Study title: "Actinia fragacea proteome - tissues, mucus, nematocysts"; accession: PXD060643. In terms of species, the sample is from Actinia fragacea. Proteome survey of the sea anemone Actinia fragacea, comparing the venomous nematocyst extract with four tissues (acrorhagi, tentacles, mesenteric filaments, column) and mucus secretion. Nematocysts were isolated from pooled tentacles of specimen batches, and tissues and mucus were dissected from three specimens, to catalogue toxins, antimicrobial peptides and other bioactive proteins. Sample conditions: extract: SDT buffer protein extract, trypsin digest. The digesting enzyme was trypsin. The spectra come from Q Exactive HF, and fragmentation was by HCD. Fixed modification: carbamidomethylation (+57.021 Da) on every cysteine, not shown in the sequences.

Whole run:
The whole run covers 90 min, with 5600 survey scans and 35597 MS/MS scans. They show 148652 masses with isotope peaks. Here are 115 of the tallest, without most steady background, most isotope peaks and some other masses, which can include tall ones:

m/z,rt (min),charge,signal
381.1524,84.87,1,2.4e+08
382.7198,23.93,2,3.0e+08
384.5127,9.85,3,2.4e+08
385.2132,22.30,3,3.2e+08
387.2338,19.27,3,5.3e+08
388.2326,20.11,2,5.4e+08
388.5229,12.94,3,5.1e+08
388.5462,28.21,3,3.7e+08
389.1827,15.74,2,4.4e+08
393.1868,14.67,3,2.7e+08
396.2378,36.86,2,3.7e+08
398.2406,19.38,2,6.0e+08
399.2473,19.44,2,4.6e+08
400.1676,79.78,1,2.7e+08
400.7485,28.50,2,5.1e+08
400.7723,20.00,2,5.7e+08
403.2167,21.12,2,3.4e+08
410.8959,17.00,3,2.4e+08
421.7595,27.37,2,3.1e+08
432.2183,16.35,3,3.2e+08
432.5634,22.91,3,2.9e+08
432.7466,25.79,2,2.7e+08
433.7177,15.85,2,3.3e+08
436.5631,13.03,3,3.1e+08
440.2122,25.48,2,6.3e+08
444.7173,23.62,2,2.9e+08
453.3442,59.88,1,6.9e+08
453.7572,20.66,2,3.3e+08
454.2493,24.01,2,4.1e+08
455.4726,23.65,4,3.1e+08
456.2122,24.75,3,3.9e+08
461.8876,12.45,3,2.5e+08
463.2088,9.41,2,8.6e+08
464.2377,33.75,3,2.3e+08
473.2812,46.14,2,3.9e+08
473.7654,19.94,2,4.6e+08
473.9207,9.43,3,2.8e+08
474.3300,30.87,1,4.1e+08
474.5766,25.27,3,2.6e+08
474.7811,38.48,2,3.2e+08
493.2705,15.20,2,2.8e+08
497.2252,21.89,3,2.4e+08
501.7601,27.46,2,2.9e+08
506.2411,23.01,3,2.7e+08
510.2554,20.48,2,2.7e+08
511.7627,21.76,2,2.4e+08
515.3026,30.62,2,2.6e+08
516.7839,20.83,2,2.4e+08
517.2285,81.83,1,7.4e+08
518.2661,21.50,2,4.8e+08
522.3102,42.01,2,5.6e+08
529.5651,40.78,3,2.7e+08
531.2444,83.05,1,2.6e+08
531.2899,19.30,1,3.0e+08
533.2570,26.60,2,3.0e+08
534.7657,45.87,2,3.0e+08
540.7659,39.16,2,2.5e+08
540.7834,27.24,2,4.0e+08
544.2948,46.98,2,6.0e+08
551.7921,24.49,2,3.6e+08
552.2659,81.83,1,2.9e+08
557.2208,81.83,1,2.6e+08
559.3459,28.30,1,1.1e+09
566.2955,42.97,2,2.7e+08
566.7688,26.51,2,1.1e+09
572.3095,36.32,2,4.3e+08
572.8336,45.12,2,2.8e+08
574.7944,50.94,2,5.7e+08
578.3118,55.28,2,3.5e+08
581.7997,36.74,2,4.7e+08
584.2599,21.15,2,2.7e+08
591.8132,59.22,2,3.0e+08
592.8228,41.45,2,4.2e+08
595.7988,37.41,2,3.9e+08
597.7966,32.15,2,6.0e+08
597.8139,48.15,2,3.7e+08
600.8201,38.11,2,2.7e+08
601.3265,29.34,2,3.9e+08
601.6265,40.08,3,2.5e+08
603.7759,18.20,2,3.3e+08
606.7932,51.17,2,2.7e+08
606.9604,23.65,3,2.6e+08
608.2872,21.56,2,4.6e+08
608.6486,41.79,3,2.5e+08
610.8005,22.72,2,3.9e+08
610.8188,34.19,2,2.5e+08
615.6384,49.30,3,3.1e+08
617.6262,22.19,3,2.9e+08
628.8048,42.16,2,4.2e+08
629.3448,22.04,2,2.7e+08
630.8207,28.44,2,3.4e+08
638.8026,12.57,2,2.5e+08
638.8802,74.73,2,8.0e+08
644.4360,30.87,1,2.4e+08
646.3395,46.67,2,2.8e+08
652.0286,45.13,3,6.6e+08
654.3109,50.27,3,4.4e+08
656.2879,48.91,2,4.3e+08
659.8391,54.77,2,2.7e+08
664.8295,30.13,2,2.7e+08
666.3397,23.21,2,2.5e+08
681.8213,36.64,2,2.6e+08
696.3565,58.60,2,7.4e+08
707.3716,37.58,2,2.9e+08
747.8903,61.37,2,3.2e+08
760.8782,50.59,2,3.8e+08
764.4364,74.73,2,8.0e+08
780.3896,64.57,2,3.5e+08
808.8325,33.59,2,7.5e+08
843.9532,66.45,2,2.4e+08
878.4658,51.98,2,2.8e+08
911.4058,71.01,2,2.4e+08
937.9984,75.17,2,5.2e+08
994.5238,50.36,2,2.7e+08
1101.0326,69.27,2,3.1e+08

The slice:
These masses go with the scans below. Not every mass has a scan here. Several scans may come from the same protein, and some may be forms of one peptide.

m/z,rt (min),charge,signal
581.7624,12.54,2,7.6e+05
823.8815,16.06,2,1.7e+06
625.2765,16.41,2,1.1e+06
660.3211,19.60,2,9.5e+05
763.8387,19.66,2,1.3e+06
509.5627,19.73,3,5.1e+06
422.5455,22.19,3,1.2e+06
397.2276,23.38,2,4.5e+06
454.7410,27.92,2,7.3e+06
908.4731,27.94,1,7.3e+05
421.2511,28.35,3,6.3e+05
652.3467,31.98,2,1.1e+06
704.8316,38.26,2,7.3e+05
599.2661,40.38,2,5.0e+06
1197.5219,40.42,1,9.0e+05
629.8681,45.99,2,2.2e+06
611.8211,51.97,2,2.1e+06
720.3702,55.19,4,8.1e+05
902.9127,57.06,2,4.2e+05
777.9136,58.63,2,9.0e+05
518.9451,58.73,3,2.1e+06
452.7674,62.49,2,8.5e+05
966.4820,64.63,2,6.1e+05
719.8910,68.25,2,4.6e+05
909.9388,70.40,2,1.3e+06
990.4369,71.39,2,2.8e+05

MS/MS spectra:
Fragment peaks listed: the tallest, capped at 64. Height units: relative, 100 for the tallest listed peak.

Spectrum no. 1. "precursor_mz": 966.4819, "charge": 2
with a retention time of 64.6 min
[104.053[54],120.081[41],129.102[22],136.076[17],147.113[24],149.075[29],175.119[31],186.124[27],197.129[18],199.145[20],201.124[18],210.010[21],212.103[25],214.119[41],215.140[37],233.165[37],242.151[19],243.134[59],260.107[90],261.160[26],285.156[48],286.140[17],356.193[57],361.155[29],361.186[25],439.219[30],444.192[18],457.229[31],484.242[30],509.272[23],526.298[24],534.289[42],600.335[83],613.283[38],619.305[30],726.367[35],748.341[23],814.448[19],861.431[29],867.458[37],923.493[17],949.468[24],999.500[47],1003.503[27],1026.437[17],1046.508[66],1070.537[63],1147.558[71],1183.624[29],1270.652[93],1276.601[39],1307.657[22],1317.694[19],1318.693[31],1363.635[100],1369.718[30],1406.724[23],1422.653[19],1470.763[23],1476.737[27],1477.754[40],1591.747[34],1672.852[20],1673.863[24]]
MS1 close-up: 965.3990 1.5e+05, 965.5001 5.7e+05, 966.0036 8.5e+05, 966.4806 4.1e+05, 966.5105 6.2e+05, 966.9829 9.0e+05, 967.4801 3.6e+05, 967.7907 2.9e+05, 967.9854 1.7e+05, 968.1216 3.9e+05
Candidate: LFFGSNDGNIYAVAASTGK 0.60
Source protein: Uncharacterized protein LOC116291382 (LOC116291382, A0A6P8HF83, Actinia tenebrosa), if the peptide is right
Labelled peaks:
120.081  F immonium
129.102  y1-H2O
136.076  Y immonium
147.113  y1
186.124  y2-H2O
233.165  a2
261.160  b2
534.289  y6
867.458  y9
1363.635  y14-NH3
Likely also present: NVAAVAVETDITFPQVEK, 2+, precursor 966.01. Ions: b2 214.119, b3 285.156, b4 356.193, b6 526.298, y5 600.335

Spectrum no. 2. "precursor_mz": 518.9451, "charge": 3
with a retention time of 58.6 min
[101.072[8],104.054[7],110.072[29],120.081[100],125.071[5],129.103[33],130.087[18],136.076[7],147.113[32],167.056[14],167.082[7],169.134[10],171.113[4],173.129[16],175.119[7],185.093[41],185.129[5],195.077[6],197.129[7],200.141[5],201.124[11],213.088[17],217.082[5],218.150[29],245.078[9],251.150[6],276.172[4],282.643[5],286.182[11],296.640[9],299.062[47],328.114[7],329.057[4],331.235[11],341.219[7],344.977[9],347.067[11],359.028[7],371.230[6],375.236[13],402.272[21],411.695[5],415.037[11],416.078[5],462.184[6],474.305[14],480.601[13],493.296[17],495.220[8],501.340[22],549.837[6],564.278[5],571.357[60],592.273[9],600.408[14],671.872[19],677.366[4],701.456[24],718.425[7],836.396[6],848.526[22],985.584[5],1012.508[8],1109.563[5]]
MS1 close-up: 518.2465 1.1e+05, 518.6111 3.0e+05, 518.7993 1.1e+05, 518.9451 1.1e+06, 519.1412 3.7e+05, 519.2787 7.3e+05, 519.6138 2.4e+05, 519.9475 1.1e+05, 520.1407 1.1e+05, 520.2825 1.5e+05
Candidate: DPDELHFTVVALAK 0.99
Source protein: Ubiquitin carboxyl-terminal hydrolase (LOC116287341, A0A6P8H347, Actinia tenebrosa)
Labelled peaks:
110.072  H immonium
120.081  F immonium
129.103  y1-H2O
130.087  y1-NH3
147.113  y1
171.113  int VA
185.093  a2
185.129  int AL
195.077  b2-H2O
200.141  y2-H2O
201.124  y2-NH3
213.088  b2
217.082  int DE-CO
218.150  y2
245.078  int DE
251.150  int LH
328.114  b3
331.235  y3
371.230  int TVVA
402.272  y4
480.601  y13^3
493.296  y9^2
495.220  int DELH
501.340  y5
549.837  y10^2
592.273  int PDELH
600.408  y6
671.872  y12^2
701.456  y7
848.526  y8
985.584  y9

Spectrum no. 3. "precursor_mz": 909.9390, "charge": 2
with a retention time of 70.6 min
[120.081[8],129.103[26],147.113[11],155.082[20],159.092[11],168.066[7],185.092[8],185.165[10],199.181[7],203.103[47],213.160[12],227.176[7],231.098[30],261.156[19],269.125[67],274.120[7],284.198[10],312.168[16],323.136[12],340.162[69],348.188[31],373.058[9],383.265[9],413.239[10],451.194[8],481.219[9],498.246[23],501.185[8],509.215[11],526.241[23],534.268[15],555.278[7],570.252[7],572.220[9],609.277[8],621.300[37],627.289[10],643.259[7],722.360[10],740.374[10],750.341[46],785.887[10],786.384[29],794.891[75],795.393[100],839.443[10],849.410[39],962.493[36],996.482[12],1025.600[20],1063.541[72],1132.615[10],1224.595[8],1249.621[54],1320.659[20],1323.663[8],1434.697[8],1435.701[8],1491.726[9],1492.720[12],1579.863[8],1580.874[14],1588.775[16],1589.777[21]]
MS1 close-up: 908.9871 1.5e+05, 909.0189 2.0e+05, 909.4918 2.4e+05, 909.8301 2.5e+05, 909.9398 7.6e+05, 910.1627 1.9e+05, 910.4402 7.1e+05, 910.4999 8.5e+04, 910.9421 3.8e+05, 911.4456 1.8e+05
Candidate: TEPGNAWTLVESWSNK 0.99
Source protein: Uncharacterized protein LOC116306051 (LOC116306051, A0A6P8IXV0, Actinia tenebrosa)
Labelled peaks:
129.103  y1-H2O
147.113  y1
155.082  int PG
159.092  W immonium
185.165  int LV-CO
203.103  a2
213.160  int LV
231.098  b2
261.156  y2
269.125  int PGN
274.120  int SW
340.162  int PGNA
348.188  y3
526.241  int PGNAW
534.268  y4
570.252  b6
621.300  y5
627.289  int PGNAWT
750.341  y6
785.887  y14-H2O^2
786.384  y14-NH3^2
794.891  y14^2
795.393  y14^2+i
849.410  y7
962.493  y8
1063.541  y9
1249.621  y10
1320.659  y11
1434.697  y12
1435.701  y12+i
1491.726  y13
1492.720  y13+i
1588.775  y14
1589.777  y14+i
Likely also present: ILGLVVVEPCTATATFK, 2+, precursor 910.01. Ions: b2 227.176, b3 284.198, y9 996.482, y11 1224.595, y12 1323.663

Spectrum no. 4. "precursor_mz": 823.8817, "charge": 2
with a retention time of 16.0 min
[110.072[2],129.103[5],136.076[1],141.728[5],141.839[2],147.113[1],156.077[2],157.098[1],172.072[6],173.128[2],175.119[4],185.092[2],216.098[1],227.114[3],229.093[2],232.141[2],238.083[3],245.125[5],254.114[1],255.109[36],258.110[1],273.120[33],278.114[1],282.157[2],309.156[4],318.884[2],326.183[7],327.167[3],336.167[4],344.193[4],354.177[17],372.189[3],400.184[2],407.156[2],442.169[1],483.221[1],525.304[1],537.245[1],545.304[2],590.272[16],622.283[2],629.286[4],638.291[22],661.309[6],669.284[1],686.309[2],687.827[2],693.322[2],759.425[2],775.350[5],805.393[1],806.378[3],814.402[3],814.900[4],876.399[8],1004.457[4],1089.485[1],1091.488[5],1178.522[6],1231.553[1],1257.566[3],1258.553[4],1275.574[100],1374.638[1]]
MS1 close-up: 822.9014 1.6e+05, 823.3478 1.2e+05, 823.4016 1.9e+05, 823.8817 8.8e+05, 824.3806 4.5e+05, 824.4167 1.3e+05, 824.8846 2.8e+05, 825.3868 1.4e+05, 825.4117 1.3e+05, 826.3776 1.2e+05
Candidate: GNTVPSSQTNAPTCGR 0.99
Source protein: Chymotrypsin-like elastase family member 2A (LOC116308478, A0A6P8JAL1, Actinia tenebrosa)
Labelled peaks:
157.098  int PS-CO
172.072  b2
175.119  y1
185.092  int PS
216.098  int NT
232.141  y2
245.125  a3
255.109  b3-H2O
273.120  b3
344.193  a4
354.177  b4-H2O
372.189  b4
400.184  int PSSQ
537.245  y10-H2O^2
590.272  y5
629.286  y12-H2O^2
638.291  y12^2
661.309  y6
687.827  y13^2
775.350  y7
876.399  y8
1004.457  y9
1091.488  y10
1178.522  y11
1257.566  y12-H2O
1258.553  y12-NH3
1275.574  y12
1374.638  y13

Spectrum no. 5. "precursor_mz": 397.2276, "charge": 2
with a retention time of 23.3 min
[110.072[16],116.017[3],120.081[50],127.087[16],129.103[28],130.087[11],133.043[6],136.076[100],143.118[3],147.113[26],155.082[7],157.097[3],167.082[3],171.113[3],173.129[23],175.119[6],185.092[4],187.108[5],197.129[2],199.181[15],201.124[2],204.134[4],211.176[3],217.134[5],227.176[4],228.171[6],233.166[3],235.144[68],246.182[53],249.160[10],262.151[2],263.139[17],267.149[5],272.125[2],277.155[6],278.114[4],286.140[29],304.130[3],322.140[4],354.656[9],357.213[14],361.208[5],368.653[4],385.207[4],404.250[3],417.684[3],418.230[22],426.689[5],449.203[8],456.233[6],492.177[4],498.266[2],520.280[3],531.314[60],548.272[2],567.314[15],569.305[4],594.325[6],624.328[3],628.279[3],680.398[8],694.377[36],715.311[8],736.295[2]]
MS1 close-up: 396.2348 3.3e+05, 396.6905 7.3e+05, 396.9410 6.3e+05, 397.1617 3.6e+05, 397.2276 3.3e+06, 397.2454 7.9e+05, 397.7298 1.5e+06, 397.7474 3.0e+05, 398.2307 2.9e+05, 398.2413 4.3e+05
Candidate: VYLGDVK 0.95
Source protein: Chymotrypsin-like elastase family member 2A (LOC116308478, A0A6P8JAL1, Actinia tenebrosa)
Labelled peaks:
129.103  y1-H2O
130.087  y1-NH3
136.076  Y immonium
143.118  int LG-CO
147.113  y1
171.113  int LG
228.171  y2-H2O
235.144  a2
246.182  y2
249.160  int YL-CO
263.139  b2
272.125  int GDV
277.155  int YL
286.140  int LGD
361.208  y3
385.207  int LGDV
418.230  y4
449.203  int YLGD
520.280  a5
531.314  y5
548.272  b5
694.377  y6

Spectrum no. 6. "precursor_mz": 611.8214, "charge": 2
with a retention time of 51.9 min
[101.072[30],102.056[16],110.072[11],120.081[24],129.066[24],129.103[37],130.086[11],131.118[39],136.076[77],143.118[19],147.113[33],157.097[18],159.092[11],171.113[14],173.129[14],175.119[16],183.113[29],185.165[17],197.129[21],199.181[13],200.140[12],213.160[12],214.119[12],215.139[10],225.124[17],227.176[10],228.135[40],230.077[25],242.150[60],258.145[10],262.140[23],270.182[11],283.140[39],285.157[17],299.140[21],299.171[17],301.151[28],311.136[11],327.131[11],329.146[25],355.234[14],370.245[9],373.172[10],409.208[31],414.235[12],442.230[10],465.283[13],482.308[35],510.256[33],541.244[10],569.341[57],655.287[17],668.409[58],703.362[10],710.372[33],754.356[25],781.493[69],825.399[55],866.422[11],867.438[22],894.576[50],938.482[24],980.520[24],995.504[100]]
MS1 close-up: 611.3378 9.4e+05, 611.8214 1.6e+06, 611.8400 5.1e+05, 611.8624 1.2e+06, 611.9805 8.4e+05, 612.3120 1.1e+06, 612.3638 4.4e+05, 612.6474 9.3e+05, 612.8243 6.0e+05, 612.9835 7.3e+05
Candidate: GAVGLDSLTFDK 0.99
Source protein: Endoplasmic reticulum resident protein 29-like (LOC116287260, A0A6P8HAU3, Actinia tenebrosa)
Labelled peaks:
101.072  a2
120.081  F immonium
129.066  b2
129.103  y1-H2O
130.086  y1-NH3
147.113  y1
200.140  a3
228.135  b3
262.140  y2
270.182  int VGL
285.157  b4
373.172  int GLDS
409.208  y3
510.256  y4
710.372  y6
825.399  y7
938.482  y8
995.504  y9
Likely also present: GDGVILVSPPLR, 2+, precursor 611.86. Ions: y1 175.119, b3 230.077, b4 329.146, b5 442.230, y4 482.308, y5 569.341, y6 668.409, y7 781.493, y8 894.576

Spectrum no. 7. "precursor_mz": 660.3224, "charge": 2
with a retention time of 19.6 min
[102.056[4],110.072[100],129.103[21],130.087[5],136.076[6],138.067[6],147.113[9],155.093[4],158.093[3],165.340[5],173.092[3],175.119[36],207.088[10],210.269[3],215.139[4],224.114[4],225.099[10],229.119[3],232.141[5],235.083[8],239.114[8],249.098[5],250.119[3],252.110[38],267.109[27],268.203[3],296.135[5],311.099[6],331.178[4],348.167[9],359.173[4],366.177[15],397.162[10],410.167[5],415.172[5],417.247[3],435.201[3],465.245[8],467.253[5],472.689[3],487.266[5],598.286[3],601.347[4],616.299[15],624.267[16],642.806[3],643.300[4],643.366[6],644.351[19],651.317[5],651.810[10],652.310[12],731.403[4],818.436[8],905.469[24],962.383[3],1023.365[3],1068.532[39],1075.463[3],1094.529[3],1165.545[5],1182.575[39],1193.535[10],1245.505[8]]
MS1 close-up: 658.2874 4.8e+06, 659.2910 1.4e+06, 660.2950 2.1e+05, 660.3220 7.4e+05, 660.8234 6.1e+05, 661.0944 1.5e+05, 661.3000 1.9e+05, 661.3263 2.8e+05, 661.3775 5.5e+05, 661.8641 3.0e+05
Candidate: HNYSSSNILER 0.99
Source protein: protein kinase C (LOC116292709, A0A6P8HJA4, Actinia tenebrosa)
Labelled peaks:
102.056  E immonium
110.072  H immonium
136.076  Y immonium
158.093  y1-NH3
175.119  y1
224.114  a2
235.083  b2-NH3
252.110  b2
397.162  b3-H2O
415.172  b3
417.247  y3
651.317  precursor-H2O^2
651.810  precursor-NH3^2
652.310  precursor-NH3^2+i
731.403  y6
818.436  y7
905.469  y8
1068.532  y9
1165.545  y10-NH3
1182.575  y10

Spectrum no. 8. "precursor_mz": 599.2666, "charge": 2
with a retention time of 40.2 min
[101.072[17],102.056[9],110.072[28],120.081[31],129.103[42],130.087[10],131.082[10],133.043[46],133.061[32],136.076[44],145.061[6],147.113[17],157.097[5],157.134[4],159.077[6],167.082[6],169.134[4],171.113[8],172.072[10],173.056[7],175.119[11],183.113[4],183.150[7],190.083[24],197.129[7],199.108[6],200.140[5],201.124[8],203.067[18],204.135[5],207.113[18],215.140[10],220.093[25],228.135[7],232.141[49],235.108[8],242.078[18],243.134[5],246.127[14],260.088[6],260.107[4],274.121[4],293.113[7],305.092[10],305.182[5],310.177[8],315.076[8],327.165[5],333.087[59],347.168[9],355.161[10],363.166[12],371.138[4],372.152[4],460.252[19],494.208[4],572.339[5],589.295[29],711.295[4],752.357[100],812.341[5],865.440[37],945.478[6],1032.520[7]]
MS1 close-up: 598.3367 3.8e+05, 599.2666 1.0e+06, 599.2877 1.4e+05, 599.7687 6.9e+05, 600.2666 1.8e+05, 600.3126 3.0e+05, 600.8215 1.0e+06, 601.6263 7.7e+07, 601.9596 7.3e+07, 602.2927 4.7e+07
Candidate: DGCIYELDGR 0.99
Source protein: Ubiquitin carboxyl-terminal hydrolase (LOC116287341, A0A6P8H347, Actinia tenebrosa)
Labelled peaks:
102.056  E immonium
133.043  C(cam) immonium
136.076  Y immonium
145.061  a2
173.056  b2
175.119  y1
215.140  int EL-CO
232.141  y2
243.134  int EL
246.127  int CI-CO
274.121  int CI
293.113  int YE
305.092  a3
315.076  b3-H2O
333.087  b3
347.168  y3
460.252  y4
494.208  int GCIY
589.295  y5
752.357  y6
865.440  y7

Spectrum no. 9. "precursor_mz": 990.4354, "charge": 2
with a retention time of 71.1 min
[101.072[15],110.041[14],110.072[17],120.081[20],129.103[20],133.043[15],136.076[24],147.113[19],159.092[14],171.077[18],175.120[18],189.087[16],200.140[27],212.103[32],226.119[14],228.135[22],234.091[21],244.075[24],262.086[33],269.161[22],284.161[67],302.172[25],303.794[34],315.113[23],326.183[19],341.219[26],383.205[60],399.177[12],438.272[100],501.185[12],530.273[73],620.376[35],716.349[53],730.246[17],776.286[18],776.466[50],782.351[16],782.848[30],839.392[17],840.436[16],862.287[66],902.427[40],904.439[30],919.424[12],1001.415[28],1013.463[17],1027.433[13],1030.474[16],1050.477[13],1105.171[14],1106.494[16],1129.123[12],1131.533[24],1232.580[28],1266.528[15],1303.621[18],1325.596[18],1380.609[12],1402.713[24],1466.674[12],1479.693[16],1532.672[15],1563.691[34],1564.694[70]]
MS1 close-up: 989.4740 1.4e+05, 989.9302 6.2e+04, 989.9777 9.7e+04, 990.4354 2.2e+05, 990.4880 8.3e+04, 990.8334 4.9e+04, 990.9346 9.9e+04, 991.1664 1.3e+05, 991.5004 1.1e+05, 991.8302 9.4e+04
Candidate: CTANDNATTQWWFGGHL at M+1 0.99
Source protein: Uncharacterized protein LOC116306051 (LOC116306051, A0A6P8IXV0, Actinia tenebrosa)
Labelled peaks:
101.072  Q immonium
110.072  H immonium
120.081  F immonium
133.043  a1
159.092  W immonium
234.091  a2
244.075  b2-H2O
262.086  b2
269.161  y2
315.113  b3-H2O
326.183  y3
383.205  y4
399.177  int FGGH
530.273  y5
716.349  y6
730.246  b7-NH3
902.427  y7
1013.463  y8-NH3
1030.474  y8
1131.533  y9
1232.580  y10
1303.621  y11
1532.672  y13

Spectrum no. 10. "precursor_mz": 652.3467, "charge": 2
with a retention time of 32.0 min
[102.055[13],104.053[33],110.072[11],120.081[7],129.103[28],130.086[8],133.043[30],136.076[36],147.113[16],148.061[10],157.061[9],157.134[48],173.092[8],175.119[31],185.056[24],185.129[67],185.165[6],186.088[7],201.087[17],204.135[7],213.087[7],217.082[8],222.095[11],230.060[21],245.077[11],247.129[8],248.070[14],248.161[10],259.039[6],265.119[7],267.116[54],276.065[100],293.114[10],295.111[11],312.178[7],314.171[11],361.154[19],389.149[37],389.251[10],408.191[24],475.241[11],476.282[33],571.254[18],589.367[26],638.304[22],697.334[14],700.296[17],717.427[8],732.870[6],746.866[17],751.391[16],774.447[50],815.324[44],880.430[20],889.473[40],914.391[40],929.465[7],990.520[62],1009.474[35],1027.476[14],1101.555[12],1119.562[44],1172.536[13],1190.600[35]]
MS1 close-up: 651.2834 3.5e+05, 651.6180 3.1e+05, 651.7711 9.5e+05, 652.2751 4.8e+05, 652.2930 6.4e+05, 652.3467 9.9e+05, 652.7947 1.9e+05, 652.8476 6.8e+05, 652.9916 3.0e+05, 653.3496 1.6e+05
Candidate: IAETDGQLSTLR 0.99
Source protein: peptidylprolyl isomerase (LOC116308236, A0A6P8J4C0, Actinia tenebrosa)
Labelled peaks:
102.055  E immonium
157.134  a2
175.119  y1
185.129  b2
314.171  b3
389.251  y3
476.282  y4
589.367  y5
717.427  y6
774.447  y7
889.473  y8
990.520  y9
1101.555  y10-H2O
1119.562  y10
1190.600  y11
Likely also present: MYEELYYHR, 2+, precursor 652.29. Ions: b2 295.111, y2 312.178, y3 475.241, y4 638.304, y5 751.391, y6 880.430, y7 1009.474, y8 1172.536

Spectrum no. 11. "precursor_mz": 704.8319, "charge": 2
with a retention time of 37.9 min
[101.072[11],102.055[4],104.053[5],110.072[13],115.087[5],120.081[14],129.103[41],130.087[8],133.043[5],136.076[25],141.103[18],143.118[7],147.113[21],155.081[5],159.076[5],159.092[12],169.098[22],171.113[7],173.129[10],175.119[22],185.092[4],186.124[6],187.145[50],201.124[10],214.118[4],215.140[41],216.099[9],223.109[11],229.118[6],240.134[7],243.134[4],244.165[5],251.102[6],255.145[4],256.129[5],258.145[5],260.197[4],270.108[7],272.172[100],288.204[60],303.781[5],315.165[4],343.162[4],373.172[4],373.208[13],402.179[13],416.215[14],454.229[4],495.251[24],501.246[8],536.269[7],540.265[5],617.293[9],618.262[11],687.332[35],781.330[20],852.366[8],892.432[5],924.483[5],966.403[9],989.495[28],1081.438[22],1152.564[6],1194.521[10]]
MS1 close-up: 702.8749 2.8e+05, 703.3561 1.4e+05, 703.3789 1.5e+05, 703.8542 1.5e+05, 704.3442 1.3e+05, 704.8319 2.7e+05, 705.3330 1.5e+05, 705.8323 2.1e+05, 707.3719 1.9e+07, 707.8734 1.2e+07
Candidate: TLIDNAYACDPR 0.99
Source protein: DnaJ homolog subfamily C member 2 (LOC116301084, A0A6P8IGU4, Actinia tenebrosa)
Labelled peaks:
133.043  C(cam) immonium
136.076  Y immonium
175.119  y1
187.145  a2
215.140  b2
255.145  y2-NH3
272.172  y2
343.162  int IDN
540.265  b5-NH3
618.262  y5
781.330  y6
852.366  y7
966.403  y8
1081.438  y9
1194.521  y10

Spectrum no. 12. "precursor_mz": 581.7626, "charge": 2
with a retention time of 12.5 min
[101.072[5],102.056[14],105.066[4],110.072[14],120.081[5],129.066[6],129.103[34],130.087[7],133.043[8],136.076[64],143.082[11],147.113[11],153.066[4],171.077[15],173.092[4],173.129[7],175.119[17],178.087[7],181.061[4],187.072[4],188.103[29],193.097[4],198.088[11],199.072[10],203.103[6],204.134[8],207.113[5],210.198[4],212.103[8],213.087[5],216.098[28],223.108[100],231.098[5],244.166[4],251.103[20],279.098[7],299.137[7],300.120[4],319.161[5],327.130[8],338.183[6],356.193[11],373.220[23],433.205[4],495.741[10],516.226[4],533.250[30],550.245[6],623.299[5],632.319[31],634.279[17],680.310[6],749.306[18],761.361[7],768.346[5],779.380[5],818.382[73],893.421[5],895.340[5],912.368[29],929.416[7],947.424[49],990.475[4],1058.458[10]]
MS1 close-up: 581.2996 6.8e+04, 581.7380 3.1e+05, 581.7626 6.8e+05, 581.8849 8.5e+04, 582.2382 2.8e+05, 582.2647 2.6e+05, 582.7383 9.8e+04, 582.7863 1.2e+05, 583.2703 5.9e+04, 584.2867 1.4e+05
Candidate: NTEGEVCPTR 0.99
Source protein: E3 ubiquitin-protein ligase TRIM71-like (LOC116303661, A0A6P8IS88, Actinia tenebrosa)
Labelled peaks:
102.056  E immonium
133.043  C(cam) immonium
175.119  y1
188.103  a2
198.088  b2-H2O
199.072  b2-NH3
216.098  b2
327.130  b3-H2O
356.193  y3-NH3
373.220  y3
516.226  y4-NH3
533.250  y4
632.319  y5
761.361  y6
818.382  y7
929.416  y8-H2O
947.424  y8

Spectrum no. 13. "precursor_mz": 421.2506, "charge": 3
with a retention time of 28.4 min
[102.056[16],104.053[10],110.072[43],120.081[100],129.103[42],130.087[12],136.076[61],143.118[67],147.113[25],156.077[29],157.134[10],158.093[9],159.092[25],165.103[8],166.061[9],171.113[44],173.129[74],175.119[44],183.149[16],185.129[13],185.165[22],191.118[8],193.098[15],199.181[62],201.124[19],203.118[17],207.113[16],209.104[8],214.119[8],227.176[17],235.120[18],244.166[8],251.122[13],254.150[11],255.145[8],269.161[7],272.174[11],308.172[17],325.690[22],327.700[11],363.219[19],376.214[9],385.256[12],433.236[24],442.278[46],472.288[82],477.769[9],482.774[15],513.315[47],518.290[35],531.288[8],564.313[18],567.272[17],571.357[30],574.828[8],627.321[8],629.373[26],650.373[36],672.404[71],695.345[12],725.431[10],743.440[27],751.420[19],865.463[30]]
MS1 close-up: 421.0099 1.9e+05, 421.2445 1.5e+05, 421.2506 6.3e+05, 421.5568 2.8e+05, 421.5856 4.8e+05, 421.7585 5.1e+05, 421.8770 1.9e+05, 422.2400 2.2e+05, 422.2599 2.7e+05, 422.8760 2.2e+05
Candidate: ILAVNTHAGPLR 0.99
Source protein: Uncharacterized protein LOC116291382 (LOC116291382, A0A6P8HF83, Actinia tenebrosa)
Labelled peaks:
110.072  H immonium
158.093  y1-NH3
175.119  y1
199.181  a2
227.176  b2
325.690  y6^2
376.214  y7^2
385.256  y3
433.236  y8^2
442.278  y4
482.774  y9^2
513.315  y5
518.290  y10^2
574.828  y11^2
650.373  y6
751.420  y7
865.463  y8

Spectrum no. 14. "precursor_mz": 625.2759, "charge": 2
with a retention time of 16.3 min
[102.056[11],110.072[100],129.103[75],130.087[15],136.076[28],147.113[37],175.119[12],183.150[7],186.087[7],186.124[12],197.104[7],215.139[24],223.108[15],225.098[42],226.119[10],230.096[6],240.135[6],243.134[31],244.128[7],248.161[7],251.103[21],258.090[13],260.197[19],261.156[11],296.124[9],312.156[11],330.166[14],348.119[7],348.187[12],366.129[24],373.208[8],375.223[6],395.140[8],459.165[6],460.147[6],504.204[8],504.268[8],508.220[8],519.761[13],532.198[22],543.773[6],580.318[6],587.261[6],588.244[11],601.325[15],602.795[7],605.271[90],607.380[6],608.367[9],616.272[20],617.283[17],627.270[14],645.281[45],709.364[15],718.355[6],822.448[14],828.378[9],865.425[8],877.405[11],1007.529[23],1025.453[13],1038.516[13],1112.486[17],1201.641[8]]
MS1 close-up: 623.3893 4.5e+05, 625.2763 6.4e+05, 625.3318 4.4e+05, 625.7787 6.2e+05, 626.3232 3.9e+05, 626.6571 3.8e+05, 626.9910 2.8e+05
Candidate: HSCFIPCSNK 0.99
Source protein: ARF GTPase-activating protein GIT2-like (LOC116297786, A0A6P8I2B2, Actinia tenebrosa)
Labelled peaks:
110.072  H immonium
129.103  y1-H2O
130.087  y1-NH3
147.113  y1
197.104  a2
225.098  b2
230.096  int PC-CO
244.128  y2-NH3
258.090  int PC
261.156  y2
348.187  y3
395.140  int SCF
459.165  int PCSN
504.204  a4
508.220  y4
532.198  b4
587.261  y5-H2O
588.244  y5-NH3
605.271  y5
616.272  precursor-H2O^2
617.283  a5
627.270  b5-H2O
645.281  b5
718.355  y6
865.425  y7
1025.453  y8
1112.486  y9

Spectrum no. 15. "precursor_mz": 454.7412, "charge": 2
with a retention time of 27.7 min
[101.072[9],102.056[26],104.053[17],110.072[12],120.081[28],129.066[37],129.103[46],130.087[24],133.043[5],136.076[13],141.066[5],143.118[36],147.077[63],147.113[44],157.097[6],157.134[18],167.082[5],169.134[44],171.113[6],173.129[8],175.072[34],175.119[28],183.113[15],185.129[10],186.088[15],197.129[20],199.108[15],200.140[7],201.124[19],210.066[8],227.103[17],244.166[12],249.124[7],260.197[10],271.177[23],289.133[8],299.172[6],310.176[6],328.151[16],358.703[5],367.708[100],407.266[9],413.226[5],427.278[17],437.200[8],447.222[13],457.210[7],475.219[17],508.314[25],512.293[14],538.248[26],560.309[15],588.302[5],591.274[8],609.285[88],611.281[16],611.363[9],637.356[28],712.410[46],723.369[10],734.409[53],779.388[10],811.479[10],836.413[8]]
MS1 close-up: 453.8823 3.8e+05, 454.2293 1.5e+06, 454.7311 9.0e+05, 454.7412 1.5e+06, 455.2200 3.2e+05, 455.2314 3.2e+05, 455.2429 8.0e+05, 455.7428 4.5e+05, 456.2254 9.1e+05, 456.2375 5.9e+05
Candidate: SSPETFLK 0.99
Source protein: Ubiquitin carboxyl-terminal hydrolase (LOC116287341, A0A6P8H347, Actinia tenebrosa)
Labelled peaks:
102.056  E immonium
120.081  F immonium
129.103  y1-H2O
130.087  y1-NH3
147.077  a2
147.113  y1
175.072  b2
260.197  y2
310.176  y5-H2O^2
328.151  int PET
358.703  y6-H2O^2
367.708  y6^2
407.266  y3
475.219  int PETF
508.314  y4
588.302  int PETFL
637.356  y5
734.409  y6

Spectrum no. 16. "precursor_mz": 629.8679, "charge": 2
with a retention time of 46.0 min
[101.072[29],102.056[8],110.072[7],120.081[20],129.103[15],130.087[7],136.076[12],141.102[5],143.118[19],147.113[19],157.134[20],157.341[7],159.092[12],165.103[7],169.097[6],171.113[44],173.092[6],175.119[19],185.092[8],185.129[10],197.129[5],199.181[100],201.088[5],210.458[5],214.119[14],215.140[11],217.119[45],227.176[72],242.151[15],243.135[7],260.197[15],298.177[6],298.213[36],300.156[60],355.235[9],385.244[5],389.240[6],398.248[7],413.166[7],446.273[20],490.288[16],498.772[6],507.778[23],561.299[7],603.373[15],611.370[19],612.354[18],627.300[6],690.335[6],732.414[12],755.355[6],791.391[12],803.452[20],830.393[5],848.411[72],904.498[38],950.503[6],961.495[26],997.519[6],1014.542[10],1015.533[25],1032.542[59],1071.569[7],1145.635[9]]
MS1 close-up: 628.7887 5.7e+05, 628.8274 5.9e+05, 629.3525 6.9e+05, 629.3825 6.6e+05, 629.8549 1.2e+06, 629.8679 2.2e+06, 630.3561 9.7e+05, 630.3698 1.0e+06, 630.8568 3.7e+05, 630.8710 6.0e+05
Candidate: ILQTAELTELK 0.99
Source protein: peptidylprolyl isomerase (LOC116308236, A0A6P8J4C0, Actinia tenebrosa)
Labelled peaks:
101.072  Q immonium
102.056  E immonium
129.103  y1-H2O
130.087  y1-NH3
147.113  y1
199.181  a2
227.176  b2
260.197  y2
355.235  b3
389.240  y3
490.288  y4
507.778  y9-H2O^2
603.373  y5
732.414  y6
803.452  y7
904.498  y8
1014.542  y9-H2O
1015.533  y9-NH3
1145.635  y10

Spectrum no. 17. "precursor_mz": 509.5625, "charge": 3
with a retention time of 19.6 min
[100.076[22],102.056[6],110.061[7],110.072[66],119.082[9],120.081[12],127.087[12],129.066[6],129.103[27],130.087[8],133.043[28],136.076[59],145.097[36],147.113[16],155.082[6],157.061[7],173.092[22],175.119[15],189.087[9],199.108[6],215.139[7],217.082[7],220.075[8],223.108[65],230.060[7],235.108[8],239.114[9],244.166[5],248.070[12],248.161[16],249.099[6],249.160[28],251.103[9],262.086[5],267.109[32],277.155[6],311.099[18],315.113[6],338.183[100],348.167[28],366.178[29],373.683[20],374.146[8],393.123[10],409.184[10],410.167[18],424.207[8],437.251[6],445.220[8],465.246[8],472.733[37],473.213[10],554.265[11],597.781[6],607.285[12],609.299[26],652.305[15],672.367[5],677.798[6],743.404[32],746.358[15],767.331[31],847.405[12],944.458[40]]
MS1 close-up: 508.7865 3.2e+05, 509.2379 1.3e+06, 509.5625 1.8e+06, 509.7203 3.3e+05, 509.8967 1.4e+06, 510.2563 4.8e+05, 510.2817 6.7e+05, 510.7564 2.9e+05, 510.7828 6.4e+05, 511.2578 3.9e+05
Candidate: ATCSYPTHGVDYR 0.99
Source protein: Uncharacterized protein LOC116306051 (LOC116306051, A0A6P8IXV0, Actinia tenebrosa)
Labelled peaks:
110.072  H immonium
133.043  C(cam) immonium
136.076  Y immonium
145.097  a2
155.082  b2-H2O
173.092  b2
175.119  y1
199.108  int PT
220.075  int CS-CO
223.108  int SY-CO
230.060  int CS-H2O
239.114  int TH
248.070  int CS
251.103  int SY
262.086  int TC
315.113  b3-H2O
338.183  y2
373.683  y6^2
409.184  int HGVD
424.207  y7^2
472.733  y8^2
554.265  y9^2
597.781  y10^2
607.285  int PTHGVD
609.299  y5
677.798  y11^2
746.358  y6
847.405  y7
944.458  y8

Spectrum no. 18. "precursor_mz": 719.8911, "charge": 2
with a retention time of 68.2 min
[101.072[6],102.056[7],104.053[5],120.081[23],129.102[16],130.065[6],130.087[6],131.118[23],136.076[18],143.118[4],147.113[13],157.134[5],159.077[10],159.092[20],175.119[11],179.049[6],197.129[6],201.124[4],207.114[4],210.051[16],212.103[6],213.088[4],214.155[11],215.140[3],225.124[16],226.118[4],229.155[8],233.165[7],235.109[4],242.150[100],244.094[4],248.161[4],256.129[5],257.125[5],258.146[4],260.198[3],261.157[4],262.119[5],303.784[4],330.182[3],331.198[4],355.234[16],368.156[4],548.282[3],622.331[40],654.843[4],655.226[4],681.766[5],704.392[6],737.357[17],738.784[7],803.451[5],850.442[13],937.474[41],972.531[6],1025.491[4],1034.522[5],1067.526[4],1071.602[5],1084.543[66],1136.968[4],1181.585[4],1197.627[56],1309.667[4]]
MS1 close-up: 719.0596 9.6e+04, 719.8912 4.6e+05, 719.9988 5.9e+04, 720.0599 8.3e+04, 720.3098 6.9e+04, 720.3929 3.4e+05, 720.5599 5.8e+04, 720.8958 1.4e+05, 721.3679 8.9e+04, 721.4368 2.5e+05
Candidate: IQIFSLDGNYLR 0.99
Source protein: E3 ubiquitin-protein ligase TRIM71-like (LOC116303661, A0A6P8IS88, Actinia tenebrosa)
Labelled peaks:
101.072  Q immonium
120.081  F immonium
136.076  Y immonium
175.119  y1
201.124  int SL
207.114  int FS-CO
214.155  a2
225.124  b2-NH3
233.165  int IF-CO
235.109  int FS
242.150  b2
261.157  int IF
355.234  b3
548.282  y4-NH3
622.331  y5
737.357  y6
850.442  y7
937.474  y8
1084.543  y9
1197.627  y10

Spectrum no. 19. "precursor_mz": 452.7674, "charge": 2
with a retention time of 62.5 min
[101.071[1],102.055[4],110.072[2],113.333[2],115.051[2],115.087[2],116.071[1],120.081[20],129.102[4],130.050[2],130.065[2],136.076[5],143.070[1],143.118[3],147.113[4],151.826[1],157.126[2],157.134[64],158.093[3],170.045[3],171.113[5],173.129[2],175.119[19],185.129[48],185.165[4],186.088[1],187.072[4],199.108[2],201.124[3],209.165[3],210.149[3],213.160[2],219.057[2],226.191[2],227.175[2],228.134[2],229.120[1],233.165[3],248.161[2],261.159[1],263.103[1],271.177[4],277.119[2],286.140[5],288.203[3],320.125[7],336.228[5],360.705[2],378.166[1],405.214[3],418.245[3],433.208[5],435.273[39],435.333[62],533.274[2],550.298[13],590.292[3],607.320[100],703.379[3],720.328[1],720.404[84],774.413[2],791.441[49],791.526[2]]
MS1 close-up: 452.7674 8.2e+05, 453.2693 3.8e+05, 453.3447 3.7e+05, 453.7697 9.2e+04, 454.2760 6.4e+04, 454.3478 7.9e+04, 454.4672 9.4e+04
Candidate: LAIGDFLR 0.99
Source protein: Dipeptidyl peptidase 3 (LOC116306260, A0A6P8IXL7, Actinia tenebrosa)
Labelled peaks:
120.081  F immonium
143.118  int IG-CO
157.134  a2
158.093  y1-NH3
171.113  int IG
175.119  y1
185.129  b2
233.165  int FL-CO
261.159  int FL
263.103  int DF
271.177  y2-NH3
286.140  int IGD
288.203  y2
320.125  int GDF
360.705  y6^2
418.245  y3-NH3
433.208  int IGDF
435.273  y3
533.274  y4-NH3
550.298  y4
590.292  y5-NH3
607.320  y5
703.379  y6-NH3
720.404  y6
774.413  y7-NH3
791.441  y7

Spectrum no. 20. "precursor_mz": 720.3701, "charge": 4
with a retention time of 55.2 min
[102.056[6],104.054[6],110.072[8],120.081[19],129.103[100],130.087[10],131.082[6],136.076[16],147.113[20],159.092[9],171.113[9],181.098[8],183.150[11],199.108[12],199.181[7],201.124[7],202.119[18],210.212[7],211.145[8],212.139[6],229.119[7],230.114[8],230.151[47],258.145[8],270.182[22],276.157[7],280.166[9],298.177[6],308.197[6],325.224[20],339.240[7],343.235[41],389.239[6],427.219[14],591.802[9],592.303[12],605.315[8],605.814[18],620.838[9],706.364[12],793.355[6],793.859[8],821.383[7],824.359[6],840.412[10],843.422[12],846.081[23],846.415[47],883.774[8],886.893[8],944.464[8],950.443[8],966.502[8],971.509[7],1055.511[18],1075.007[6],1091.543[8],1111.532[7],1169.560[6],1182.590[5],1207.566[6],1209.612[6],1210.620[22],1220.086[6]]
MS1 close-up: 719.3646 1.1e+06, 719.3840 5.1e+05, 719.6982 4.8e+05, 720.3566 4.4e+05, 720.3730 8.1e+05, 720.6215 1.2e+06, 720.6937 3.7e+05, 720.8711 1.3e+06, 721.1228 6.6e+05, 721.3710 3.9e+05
Candidate: not identified

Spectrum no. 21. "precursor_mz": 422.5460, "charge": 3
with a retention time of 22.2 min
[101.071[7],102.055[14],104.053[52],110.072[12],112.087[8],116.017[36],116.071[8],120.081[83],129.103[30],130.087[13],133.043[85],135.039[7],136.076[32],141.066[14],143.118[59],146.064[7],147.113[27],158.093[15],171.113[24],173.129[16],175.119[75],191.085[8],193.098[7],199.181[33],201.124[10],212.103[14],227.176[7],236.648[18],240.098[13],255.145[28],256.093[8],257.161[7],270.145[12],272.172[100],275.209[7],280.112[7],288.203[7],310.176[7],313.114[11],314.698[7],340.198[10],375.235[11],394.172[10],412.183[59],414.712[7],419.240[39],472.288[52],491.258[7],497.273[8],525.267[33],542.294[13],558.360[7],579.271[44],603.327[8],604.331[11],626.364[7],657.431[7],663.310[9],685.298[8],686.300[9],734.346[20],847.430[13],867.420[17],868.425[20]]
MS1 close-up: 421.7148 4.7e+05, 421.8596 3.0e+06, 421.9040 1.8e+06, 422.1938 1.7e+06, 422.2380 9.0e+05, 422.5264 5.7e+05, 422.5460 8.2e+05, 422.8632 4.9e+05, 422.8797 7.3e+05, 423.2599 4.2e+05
Candidate: MSSLIASHEYK 0.85
Source protein: Dipeptidyl peptidase 3 (LOC116306260, A0A6P8IXL7, Actinia tenebrosa)
Labelled peaks:
102.055  E immonium
104.053  M immonium
110.072  H immonium
129.103  y1-H2O
130.087  y1-NH3
136.076  Y immonium
147.113  y1
191.085  a2
310.176  y2
663.310  y5
734.346  y6
847.430  y7

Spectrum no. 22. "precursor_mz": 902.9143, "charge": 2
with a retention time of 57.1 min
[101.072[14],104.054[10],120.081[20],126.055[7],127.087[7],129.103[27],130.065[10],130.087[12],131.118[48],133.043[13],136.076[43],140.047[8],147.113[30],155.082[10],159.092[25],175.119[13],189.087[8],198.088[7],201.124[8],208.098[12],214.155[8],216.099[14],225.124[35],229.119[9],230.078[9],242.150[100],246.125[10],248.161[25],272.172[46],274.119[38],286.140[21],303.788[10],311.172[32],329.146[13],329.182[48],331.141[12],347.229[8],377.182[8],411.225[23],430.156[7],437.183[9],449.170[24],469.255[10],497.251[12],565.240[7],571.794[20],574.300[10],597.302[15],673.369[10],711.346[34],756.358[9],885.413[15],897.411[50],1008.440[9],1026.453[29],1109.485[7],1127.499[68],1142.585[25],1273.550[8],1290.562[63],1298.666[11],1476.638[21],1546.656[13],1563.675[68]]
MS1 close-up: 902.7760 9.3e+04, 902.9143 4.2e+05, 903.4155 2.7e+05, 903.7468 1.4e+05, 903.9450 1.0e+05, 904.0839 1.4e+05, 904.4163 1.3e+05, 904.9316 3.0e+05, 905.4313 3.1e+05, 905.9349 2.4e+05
Candidate: IQSWYTEGENWYTK 0.99
Source protein: Dipeptidyl peptidase 3 (LOC116306260, A0A6P8IXL7, Actinia tenebrosa)
Labelled peaks:
101.072  Q immonium
129.103  y1-H2O
130.087  y1-NH3
136.076  Y immonium
147.113  y1
159.092  W immonium
198.088  int QS-H2O
214.155  a2
216.099  int QS
225.124  b2-NH3
242.150  b2
246.125  int SW-CO
248.161  y2
274.119  int SW
311.172  b3-H2O
329.182  b3
411.225  y3
430.156  int EGEN
437.183  int SWY
497.251  b4-H2O
565.240  int QSWY
597.302  y4
711.346  y5
897.411  y7
1008.440  y8-H2O
1026.453  y8
1109.485  y9-H2O
1127.499  y9
1290.562  y10
1476.638  y11
1546.656  y12-NH3
1563.675  y12

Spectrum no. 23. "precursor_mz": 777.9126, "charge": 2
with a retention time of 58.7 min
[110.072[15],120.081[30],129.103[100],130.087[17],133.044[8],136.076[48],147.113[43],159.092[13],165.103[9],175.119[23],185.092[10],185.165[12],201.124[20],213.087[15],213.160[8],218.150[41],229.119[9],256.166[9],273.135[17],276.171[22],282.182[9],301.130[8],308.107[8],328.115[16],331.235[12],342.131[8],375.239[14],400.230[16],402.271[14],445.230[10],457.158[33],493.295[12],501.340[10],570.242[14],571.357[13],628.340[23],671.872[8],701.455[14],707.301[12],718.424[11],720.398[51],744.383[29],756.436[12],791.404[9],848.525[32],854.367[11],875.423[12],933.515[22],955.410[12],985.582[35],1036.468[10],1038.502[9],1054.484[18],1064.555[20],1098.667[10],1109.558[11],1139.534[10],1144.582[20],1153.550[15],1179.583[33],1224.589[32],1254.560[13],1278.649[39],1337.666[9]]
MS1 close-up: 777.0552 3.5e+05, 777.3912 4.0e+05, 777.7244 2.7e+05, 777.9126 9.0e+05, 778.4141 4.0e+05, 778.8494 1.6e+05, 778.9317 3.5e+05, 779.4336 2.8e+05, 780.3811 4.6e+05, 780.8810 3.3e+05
Same neutral mass as scan 2, in a different charge state and at about the same time. Shared peaks include that scan's y3, y4, y5, y7, y8, y9, y9^2 and y12^2.
Candidate: DPDELHFTVVALAK 0.99
Source protein: Ubiquitin carboxyl-terminal hydrolase (LOC116287341, A0A6P8H347, Actinia tenebrosa)
Labelled peaks:
110.072  H immonium
120.081  F immonium
129.103  y1-H2O
130.087  y1-NH3
147.113  y1
185.092  a2
201.124  y2-NH3
213.087  b2
218.150  y2
256.166  int ALA
328.115  b3
331.235  y3
342.131  int PDE
402.271  y4
457.158  b4
493.295  y9^2
501.340  y5
570.242  b5
671.872  y12^2
701.455  y7
707.301  b6
720.398  y13^2
848.525  y8
854.367  b7
955.410  b8
985.582  y9
1036.468  b9-H2O
1054.484  b9
1098.667  y10
1153.550  b10
1224.589  b11
1337.666  b12

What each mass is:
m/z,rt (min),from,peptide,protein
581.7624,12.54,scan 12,NTEGEVCPTR,E3 ubiquitin-protein ligase TRIM71-like (A0A6P8IS88)
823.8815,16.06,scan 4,GNTVPSSQTNAPTCGR,Chymotrypsin-like elastase family member 2A (A0A6P8JAL1)
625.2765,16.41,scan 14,HSCFIPCSNK,ARF GTPase-activating protein GIT2-like (A0A6P8I2B2)
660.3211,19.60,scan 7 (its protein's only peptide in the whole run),HNYSSSNILER,protein kinase C (A0A6P8HJA4) (rests on one peptide)
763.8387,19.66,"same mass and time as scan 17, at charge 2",ATCSYPTHGVDYR,Uncharacterized protein LOC116306051 (A0A6P8IXV0)
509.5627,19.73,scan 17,ATCSYPTHGVDYR,Uncharacterized protein LOC116306051 (A0A6P8IXV0)
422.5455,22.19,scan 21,MSSLIASHEYK,Dipeptidyl peptidase 3 (A0A6P8IXL7)
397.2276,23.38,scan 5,VYLGDVK,Chymotrypsin-like elastase family member 2A (A0A6P8JAL1)
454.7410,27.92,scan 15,SSPETFLK,Ubiquitin carboxyl-terminal hydrolase (A0A6P8H347)
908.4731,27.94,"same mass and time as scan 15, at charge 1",SSPETFLK,Ubiquitin carboxyl-terminal hydrolase (A0A6P8H347)
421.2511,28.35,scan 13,ILAVNTHAGPLR,Uncharacterized protein LOC116291382 (A0A6P8HF83)
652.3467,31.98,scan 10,IAETDGQLSTLR,peptidylprolyl isomerase (A0A6P8J4C0)
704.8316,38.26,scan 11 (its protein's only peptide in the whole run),TLIDNAYACDPR,DnaJ homolog subfamily C member 2 (A0A6P8IGU4) (rests on one peptide)
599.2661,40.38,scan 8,DGCIYELDGR,Ubiquitin carboxyl-terminal hydrolase (A0A6P8H347)
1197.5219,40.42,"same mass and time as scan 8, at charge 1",DGCIYELDGR,Ubiquitin carboxyl-terminal hydrolase (A0A6P8H347)
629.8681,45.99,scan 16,ILQTAELTELK,peptidylprolyl isomerase (A0A6P8J4C0)
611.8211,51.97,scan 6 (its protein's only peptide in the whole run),GAVGLDSLTFDK,Endoplasmic reticulum resident protein 29-like (A0A6P8HAU3) (rests on one peptide)
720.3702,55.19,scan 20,no label,-
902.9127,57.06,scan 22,IQSWYTEGENWYTK,Dipeptidyl peptidase 3 (A0A6P8IXL7)
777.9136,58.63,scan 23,DPDELHFTVVALAK,Ubiquitin carboxyl-terminal hydrolase (A0A6P8H347)
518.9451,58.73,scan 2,DPDELHFTVVALAK,Ubiquitin carboxyl-terminal hydrolase (A0A6P8H347)
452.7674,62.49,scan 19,LAIGDFLR,Dipeptidyl peptidase 3 (A0A6P8IXL7)
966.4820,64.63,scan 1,LFFGSNDGNIYAVAASTGK (uncertain),"Uncharacterized protein LOC116291382 (A0A6P8HF83), if the peptide is right"
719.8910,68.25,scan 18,IQIFSLDGNYLR,E3 ubiquitin-protein ligase TRIM71-like (A0A6P8IS88)
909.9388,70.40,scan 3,TEPGNAWTLVESWSNK,Uncharacterized protein LOC116306051 (A0A6P8IXV0)
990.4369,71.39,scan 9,CTANDNATTQWWFGGHL at M+1,Uncharacterized protein LOC116306051 (A0A6P8IXV0)

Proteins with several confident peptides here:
- Scans 2, 8, 15 and 23: 3 peptides of Ubiquitin carboxyl-terminal hydrolase (LOC116287341, A0A6P8H347, Actinia tenebrosa). These scans cover residues 177-186, 196-203 and 216-229 of its 230 residues.
- Scans 3, 9 and 17: 3 peptides of Uncharacterized protein LOC116306051 (LOC116306051, A0A6P8IXV0, Actinia tenebrosa). These scans cover residues 87-102, 149-161 and 247-263 of its 263 residues.
- Scans 4 and 5: 2 peptides of Chymotrypsin-like elastase family member 2A (LOC116308478, A0A6P8JAL1, Actinia tenebrosa). These scans cover residues 113-128 and 189-195 of its 378 residues.
- Scans 10 and 16: 2 peptides of peptidylprolyl isomerase (LOC116308236, A0A6P8J4C0, Actinia tenebrosa). These scans cover residues 657-667 and 670-681 of its 1296 residues.
- Scans 12 and 18: 2 peptides of E3 ubiquitin-protein ligase TRIM71-like (LOC116303661, A0A6P8IS88, Actinia tenebrosa). These scans cover residues 402-411 and 518-529 of its 755 residues.
- Scans 19, 21 and 22: 3 peptides of Dipeptidyl peptidase 3 (LOC116306260, A0A6P8IXL7, Actinia tenebrosa). These scans cover residues 243-253, 496-509 and 627-634 of its 731 residues.